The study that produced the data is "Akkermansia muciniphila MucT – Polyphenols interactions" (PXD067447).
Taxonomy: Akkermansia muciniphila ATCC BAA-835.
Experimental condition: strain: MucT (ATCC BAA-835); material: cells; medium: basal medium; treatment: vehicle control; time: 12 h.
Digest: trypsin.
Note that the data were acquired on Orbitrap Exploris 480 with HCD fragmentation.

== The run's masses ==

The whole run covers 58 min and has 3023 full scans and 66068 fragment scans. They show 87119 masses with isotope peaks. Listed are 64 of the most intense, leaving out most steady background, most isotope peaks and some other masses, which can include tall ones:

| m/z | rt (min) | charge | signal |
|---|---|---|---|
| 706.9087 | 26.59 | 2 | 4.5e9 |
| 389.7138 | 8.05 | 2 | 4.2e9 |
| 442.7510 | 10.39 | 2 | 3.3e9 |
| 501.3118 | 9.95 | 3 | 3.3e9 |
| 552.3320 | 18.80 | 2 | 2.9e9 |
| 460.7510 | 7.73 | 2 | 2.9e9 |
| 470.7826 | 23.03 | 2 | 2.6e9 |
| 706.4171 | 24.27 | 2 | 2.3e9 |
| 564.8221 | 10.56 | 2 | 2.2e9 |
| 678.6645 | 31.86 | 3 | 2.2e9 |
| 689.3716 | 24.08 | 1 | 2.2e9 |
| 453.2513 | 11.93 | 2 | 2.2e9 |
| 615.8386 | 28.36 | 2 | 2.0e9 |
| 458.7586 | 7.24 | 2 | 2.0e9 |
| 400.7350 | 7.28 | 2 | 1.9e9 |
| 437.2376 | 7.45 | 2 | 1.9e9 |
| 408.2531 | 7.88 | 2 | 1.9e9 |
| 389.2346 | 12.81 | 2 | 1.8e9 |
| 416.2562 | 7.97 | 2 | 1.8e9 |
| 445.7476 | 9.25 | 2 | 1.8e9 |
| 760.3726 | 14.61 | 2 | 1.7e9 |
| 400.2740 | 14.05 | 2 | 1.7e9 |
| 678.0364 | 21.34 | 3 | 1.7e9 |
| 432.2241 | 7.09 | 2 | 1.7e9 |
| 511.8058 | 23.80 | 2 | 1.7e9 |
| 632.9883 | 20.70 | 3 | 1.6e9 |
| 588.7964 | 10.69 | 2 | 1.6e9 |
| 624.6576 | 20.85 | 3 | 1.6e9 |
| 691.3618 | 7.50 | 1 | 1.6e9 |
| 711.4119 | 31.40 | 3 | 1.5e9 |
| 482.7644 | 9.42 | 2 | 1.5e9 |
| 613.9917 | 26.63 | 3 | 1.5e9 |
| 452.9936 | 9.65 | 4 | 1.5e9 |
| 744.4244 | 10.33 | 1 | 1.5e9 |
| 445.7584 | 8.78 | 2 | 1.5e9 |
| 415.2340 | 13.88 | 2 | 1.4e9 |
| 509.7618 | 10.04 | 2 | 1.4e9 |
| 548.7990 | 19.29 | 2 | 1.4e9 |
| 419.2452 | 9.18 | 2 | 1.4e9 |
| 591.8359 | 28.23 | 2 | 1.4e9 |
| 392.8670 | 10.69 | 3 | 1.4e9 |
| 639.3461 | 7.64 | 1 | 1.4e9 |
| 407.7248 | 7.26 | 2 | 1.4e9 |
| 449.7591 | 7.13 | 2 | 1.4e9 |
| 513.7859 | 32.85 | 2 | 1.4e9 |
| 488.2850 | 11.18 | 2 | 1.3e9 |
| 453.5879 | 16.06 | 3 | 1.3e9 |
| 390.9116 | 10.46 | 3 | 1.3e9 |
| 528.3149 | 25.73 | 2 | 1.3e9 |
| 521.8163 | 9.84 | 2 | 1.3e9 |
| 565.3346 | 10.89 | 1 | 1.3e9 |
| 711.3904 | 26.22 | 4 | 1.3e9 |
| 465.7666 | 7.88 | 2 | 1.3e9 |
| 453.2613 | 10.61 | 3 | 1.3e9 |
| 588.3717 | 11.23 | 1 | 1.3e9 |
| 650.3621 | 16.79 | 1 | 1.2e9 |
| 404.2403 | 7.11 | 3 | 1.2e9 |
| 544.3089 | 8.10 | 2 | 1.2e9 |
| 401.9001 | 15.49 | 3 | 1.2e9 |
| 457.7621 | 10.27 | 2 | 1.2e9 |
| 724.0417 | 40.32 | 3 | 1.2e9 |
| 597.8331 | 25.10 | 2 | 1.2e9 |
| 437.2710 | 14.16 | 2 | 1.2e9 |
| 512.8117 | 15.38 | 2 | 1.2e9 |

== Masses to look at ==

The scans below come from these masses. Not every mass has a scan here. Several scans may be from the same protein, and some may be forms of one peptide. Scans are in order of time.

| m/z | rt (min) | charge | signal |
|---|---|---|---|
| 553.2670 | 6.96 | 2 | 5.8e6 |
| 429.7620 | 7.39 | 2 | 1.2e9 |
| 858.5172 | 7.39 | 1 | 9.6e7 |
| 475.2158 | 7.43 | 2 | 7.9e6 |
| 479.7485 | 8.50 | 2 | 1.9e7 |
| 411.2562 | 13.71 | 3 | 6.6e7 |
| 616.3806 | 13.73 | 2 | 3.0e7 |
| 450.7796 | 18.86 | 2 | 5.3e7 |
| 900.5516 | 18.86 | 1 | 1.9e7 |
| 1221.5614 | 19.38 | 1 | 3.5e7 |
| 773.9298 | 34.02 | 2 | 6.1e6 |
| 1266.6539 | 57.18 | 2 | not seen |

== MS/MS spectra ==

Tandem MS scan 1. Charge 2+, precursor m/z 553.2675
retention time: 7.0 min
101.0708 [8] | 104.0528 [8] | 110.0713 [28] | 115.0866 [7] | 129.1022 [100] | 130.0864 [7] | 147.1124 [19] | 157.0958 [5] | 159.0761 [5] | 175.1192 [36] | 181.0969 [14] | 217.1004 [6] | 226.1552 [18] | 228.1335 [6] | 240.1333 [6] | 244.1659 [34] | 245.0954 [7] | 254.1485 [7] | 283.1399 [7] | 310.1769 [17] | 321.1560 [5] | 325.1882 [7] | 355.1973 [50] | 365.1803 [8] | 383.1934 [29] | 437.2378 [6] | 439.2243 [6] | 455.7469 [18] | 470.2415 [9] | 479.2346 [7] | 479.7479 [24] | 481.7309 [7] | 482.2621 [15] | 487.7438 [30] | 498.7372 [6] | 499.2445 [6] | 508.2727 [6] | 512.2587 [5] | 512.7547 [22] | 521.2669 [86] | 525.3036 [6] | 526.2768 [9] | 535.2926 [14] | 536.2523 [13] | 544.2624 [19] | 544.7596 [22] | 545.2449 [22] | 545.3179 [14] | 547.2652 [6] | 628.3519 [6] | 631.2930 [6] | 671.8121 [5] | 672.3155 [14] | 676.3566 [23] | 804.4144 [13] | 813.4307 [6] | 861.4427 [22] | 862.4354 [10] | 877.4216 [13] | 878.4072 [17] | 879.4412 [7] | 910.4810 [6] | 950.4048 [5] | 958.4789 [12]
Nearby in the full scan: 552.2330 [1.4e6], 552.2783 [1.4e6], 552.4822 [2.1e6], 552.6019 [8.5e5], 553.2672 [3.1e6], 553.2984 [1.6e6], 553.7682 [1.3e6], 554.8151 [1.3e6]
Ion assignments: 175.1192 [y1] | 545.3179 [y5] | 676.3566 [y6] | 804.4144 [y7] | 861.4427 [y8] | 479.7479 [y9++] | 245.0954 [b2] | 181.0969 [b2-CH4SO] | 217.1004 [a2] | 521.2669 [parent-CH4SO++] | 544.2624 [parent-H2O++] | 283.1399 [internal PGQ] | 101.0708 [immonium Q] | 104.0528 [immonium M] | 544.7596 [parent-H2O++ isotope]
Ranking:
1. M[+15.9949]PGQMGNAKR 99%
From: Large ribosomal subunit protein uL3 (rplC, B2UMU0)

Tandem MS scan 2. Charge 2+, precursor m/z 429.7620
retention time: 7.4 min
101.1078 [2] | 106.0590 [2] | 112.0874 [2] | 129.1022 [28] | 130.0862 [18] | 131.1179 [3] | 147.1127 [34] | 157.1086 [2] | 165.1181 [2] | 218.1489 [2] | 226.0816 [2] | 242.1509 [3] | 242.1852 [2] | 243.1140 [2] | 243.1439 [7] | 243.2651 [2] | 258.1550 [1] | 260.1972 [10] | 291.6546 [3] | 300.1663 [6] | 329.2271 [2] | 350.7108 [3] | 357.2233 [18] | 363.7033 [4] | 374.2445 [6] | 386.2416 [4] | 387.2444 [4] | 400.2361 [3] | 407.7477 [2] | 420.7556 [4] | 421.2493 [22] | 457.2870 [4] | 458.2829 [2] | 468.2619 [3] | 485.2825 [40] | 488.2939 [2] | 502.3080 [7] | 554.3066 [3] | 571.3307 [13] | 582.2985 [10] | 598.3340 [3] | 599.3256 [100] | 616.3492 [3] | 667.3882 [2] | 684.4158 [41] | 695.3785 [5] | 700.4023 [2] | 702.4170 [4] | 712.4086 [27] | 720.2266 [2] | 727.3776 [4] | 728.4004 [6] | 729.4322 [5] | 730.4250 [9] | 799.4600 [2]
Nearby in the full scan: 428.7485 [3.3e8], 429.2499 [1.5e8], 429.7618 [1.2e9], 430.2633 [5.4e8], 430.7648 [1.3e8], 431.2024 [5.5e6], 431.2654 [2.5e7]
Ion assignments: 147.1127 [y1] | 260.1972 [y2] | 374.2445 [y3] | 702.4170 [y6] | 258.1550 [b2] | 357.2233 [b3] | 485.2825 [b4] | 243.1439 [b4++] | 599.3256 [b5] | 300.1663 [b5++] | 712.4086 [b6] | 129.1022 [y1-H2O] | 130.0862 [y1-NH3] | 242.1852 [y2-H2O] | 468.2619 [b4-NH3] | 582.2985 [b5-NH3] | 291.6546 [b5-NH3++] | 695.3785 [b6-NH3] | 329.2271 [a3] | 457.2870 [a4] | 571.3307 [a5] | 684.4158 [a6] | 420.7556 [parent-H2O++] | 421.2493 [parent-NH3++] | 101.1078 [immonium K] | 112.0874 [immonium R-NH3]
Ranking:
1. RTVQNLK 99%
From: Large ribosomal subunit protein uL3 (rplC, B2UMU0)

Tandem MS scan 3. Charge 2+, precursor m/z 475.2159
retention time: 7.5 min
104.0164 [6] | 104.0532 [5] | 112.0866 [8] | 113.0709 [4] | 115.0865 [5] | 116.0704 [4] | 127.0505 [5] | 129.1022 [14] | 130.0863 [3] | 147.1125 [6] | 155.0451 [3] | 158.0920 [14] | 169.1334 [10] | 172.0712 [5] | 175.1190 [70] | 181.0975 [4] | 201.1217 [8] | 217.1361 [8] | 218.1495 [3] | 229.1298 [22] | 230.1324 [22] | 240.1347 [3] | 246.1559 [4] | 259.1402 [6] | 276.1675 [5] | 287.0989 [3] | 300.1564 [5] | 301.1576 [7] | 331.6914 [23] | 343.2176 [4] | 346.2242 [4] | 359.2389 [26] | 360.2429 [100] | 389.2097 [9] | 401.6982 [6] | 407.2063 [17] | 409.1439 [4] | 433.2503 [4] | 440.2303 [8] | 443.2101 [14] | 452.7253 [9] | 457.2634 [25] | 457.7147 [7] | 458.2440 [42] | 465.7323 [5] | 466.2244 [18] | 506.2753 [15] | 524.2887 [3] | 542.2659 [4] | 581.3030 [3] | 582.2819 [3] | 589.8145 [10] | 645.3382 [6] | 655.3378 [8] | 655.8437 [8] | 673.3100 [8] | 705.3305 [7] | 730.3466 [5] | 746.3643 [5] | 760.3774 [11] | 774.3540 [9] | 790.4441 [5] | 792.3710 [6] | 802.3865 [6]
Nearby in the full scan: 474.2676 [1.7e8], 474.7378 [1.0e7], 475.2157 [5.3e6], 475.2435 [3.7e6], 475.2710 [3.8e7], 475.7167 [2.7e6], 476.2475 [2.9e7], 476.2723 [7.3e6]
Relative to scan 1, this peptide measures about 156.10 Da lighter. Moved by the same mass, divided by the ion's charge: that scan's y5 to 389.2097 (y4 here), y8 to 705.3305 (y7 here), y9++ to 401.6982 (y8++ here).
Ion assignments: 147.1125 [y1] | 218.1495 [y2] | 389.2097 [y4] | 705.3305 [y7] | 802.3865 [y8] | 401.6982 [y8++] | 129.1022 [y1-H2O] | 130.0863 [y1-NH3] | 201.1217 [y2-NH3] | 181.0975 [b2-CH4SO] | 104.0532 [immonium M]
Ranking:
1. M[+15.9949]PGQMGNAK 90%
From: Large ribosomal subunit protein uL3 (rplC, B2UMU0)

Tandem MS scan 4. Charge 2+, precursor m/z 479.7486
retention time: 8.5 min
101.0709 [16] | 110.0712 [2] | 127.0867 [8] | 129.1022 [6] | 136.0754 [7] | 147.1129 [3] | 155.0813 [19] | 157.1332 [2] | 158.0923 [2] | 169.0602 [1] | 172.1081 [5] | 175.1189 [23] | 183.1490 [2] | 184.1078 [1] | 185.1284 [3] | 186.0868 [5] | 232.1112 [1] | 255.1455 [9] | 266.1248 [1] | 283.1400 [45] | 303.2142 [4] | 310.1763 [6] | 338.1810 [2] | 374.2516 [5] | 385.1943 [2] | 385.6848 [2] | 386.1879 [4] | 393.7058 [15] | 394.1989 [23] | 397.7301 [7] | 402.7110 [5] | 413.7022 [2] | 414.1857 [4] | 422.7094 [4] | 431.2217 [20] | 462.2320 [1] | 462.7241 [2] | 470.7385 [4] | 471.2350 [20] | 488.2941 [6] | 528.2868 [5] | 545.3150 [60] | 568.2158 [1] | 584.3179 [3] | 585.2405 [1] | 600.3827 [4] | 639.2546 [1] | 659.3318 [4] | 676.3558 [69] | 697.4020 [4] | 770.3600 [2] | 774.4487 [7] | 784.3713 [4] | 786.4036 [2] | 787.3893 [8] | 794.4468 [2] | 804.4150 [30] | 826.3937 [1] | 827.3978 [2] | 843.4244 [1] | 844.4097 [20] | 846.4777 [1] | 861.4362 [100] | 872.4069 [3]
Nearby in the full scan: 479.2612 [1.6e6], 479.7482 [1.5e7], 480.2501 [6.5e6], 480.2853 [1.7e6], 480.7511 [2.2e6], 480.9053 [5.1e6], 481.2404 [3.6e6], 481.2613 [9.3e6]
Compared with scan 1, this peptide measures about 147.04 Da lighter. Recurring here: that scan's y1, y5, y6, y7 and y8.
Ion assignments: 175.1189 [y1] | 303.2142 [y2] | 374.2516 [y3] | 488.2941 [y4] | 545.3150 [y5] | 676.3558 [y6] | 804.4150 [y7] | 402.7110 [y7++] | 861.4362 [y8] | 431.2217 [y8++] | 155.0813 [b2] | 283.1400 [b3] | 585.2405 [b6] | 784.3713 [b8] | 158.0923 [y1-NH3] | 528.2868 [y5-NH3] | 659.3318 [y6-NH3] | 787.3893 [y7-NH3] | 394.1989 [y7-NH3++] | 844.4097 [y8-NH3] | 422.7094 [y8-NH3++] | 568.2158 [b6-NH3] | 639.2546 [b7-NH3] | 127.0867 [a2] | 255.1455 [a3] | 470.7385 [parent-H2O++] | 471.2350 [parent-NH3++] | 186.0868 [internal GQ] | 101.0709 [immonium Q]
Ranking:
1. PGQMGNAKR 99%
From: Large ribosomal subunit protein uL3 (rplC, B2UMU0)

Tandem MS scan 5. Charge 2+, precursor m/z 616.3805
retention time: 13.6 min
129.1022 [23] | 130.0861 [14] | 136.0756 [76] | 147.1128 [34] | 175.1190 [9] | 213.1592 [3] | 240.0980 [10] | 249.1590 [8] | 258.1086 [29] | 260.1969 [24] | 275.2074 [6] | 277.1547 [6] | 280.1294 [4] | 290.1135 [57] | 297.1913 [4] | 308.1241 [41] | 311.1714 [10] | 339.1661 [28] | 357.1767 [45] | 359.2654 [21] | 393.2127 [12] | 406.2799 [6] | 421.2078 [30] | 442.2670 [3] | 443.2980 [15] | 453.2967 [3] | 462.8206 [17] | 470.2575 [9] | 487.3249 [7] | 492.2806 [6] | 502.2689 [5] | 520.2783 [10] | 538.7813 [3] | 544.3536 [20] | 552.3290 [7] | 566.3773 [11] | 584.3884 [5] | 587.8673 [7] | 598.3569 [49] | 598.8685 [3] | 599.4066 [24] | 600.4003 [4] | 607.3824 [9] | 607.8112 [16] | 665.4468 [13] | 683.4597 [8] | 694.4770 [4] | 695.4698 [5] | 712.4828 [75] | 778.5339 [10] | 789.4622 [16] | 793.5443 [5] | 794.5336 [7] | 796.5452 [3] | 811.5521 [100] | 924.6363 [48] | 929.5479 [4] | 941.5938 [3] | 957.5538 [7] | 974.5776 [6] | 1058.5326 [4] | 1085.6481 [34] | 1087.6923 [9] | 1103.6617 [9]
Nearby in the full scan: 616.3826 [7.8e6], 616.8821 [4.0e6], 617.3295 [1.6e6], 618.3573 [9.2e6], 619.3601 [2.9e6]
Ion assignments: 147.1128 [y1] | 275.2074 [y2] | 443.2980 [y4] | 712.4828 [y6] | 811.5521 [y7] | 406.2799 [y7++] | 924.6363 [y8] | 462.8206 [y8++] | 1087.6923 [y9] | 544.3536 [y9++] | 587.8673 [y10++] | 308.1241 [b3] | 421.2078 [b4] | 520.2783 [b5] | 789.4622 [b7] | 957.5538 [b9] | 1085.6481 [b10] | 129.1022 [y1-H2O] | 130.0861 [y1-NH3] | 290.1135 [b3-H2O] | 502.2689 [b5-H2O] | 280.1294 [a3] | 393.2127 [a4] | 492.2806 [a5] | 213.1592 [internal LV] | 249.1590 [internal YL-CO] | 277.1547 [internal YL] | 297.1913 [internal PAK] | 453.2967 [internal RPAK] | 136.0756 [immonium Y]
Ranking:
1. GSYLVIRPAKK 99%
From: Large ribosomal subunit protein uL3 (rplC, B2UMU0)

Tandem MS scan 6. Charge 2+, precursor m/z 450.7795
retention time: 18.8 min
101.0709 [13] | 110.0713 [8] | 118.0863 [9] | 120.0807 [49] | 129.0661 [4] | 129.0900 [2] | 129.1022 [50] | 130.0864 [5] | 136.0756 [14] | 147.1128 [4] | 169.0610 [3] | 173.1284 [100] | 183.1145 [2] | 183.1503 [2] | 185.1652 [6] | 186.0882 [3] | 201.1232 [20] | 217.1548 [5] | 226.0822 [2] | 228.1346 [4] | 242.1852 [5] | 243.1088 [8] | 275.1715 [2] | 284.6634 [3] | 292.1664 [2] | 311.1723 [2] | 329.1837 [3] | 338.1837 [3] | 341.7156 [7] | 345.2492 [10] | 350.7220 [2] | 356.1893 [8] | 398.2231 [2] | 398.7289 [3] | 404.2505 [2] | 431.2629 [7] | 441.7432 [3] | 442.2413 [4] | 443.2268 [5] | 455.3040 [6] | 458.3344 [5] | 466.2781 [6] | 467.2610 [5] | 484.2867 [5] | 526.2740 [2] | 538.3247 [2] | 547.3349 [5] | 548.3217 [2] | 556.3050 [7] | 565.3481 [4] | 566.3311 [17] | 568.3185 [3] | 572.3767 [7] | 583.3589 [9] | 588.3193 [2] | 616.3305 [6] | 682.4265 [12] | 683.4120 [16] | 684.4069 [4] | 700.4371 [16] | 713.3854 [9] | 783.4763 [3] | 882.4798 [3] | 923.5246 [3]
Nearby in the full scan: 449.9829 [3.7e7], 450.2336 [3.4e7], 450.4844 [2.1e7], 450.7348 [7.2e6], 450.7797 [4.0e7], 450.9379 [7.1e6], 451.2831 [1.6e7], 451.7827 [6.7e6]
Ion assignments: 118.0863 [y1] | 217.1548 [y2] | 345.2492 [y3] | 458.3344 [y4] | 572.3767 [y5] | 700.4371 [y6] | 350.7220 [y6++] | 201.1232 [b2] | 329.1837 [b3] | 443.2268 [b4] | 556.3050 [b5] | 684.4069 [b6] | 783.4763 [b7] | 683.4120 [y6-NH3] | 183.1145 [b2-H2O] | 311.1723 [b3-H2O] | 173.1284 [a2] | 484.2867 [internal QNLK] | 101.0709 [immonium Q]
Ranking:
1. TVQNLKVV 99%
From: Large ribosomal subunit protein uL3 (rplC, B2UMU0)

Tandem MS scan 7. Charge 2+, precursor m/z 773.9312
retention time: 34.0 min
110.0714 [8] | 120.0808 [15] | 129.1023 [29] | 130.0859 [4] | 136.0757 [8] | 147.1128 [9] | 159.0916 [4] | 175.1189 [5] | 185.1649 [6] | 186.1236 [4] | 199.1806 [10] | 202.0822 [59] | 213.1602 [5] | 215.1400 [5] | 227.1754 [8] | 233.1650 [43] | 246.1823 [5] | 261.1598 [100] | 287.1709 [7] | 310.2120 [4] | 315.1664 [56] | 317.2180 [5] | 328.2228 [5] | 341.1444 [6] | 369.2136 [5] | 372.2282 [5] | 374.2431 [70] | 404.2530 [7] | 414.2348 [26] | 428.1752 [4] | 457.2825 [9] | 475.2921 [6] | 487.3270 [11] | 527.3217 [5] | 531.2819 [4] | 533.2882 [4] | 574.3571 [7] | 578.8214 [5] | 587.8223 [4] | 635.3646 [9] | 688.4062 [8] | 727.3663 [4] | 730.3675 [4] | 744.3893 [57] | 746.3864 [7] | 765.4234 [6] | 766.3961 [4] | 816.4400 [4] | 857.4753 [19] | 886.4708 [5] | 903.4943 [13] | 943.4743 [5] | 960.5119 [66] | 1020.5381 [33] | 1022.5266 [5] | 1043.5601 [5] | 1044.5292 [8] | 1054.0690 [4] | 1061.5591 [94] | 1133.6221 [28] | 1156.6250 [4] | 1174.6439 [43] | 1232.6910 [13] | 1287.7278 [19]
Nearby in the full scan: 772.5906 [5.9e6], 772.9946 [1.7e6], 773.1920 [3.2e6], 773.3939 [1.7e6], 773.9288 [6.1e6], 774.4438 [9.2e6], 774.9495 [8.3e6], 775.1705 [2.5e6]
Ion assignments: 147.1128 [y1] | 317.2180 [y3] | 404.2530 [y4] | 533.2882 [y5] | 744.3893 [y7] | 857.4753 [y8] | 1020.5381 [y9] | 1133.6221 [y10] | 1232.6910 [y11] | 202.0822 [b2] | 315.1664 [b3] | 414.2348 [b4] | 527.3217 [b5] | 129.1023 [y1-H2O] | 130.0859 [y1-NH3] | 186.1236 [y2-H2O] | 727.3663 [y7-NH3] | 287.1709 [a3] | 341.1444 [internal PNE] | 428.1752 [internal PNES] | 136.0757 [immonium Y]
Ranking:
1. SNIVIYLPNESLGK 99%
From: Glycosyl transferase group 1 (Amuc_2083, B2UPC1)

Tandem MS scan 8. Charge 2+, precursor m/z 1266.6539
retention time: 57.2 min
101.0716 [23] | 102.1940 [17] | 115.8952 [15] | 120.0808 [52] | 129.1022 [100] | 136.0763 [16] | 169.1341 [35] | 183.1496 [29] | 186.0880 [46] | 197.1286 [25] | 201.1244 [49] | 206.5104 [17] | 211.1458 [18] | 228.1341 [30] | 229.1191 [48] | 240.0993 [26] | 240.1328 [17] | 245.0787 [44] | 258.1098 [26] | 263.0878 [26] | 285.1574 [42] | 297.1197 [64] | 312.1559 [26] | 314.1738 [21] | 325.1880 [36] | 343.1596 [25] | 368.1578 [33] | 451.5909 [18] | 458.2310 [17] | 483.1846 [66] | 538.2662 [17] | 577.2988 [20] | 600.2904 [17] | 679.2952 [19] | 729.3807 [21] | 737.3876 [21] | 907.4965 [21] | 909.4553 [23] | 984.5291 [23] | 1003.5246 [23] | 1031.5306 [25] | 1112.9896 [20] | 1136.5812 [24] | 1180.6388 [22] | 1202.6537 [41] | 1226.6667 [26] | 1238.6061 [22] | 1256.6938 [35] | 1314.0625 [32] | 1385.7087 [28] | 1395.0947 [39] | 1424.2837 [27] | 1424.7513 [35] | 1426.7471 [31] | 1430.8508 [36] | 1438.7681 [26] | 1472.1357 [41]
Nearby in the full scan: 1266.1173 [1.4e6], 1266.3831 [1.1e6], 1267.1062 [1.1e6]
Ion assignments: none made
Ranking: no reliable match

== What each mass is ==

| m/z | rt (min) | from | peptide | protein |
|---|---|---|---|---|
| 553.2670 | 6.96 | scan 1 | M[+15.9949]PGQMGNAKR | rplC |
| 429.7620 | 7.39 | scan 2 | RTVQNLK | rplC |
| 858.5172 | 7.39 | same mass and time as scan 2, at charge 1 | RTVQNLK | rplC |
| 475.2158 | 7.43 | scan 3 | M[+15.9949]PGQMGNAK | rplC |
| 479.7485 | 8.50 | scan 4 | PGQMGNAKR | rplC |
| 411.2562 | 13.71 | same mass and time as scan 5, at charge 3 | GSYLVIRPAKK | rplC |
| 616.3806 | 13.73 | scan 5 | GSYLVIRPAKK | rplC |
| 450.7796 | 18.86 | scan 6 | TVQNLKVV | rplC |
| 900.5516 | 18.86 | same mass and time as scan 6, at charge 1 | TVQNLKVV | rplC |
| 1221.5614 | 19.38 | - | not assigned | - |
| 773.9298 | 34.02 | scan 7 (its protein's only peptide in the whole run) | SNIVIYLPNESLGK | Glycosyl transferase group 1 (B2UPC1) (rests on one peptide) |
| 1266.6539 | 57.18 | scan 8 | not assigned | - |

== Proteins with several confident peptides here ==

- Scans 1, 2, 3, 4, 5 and 6: 6 peptides of Large ribosomal subunit protein uL3 (rplC, B2UMU0). These scans cover residues 163-180 and 200-210 of its 211 residues.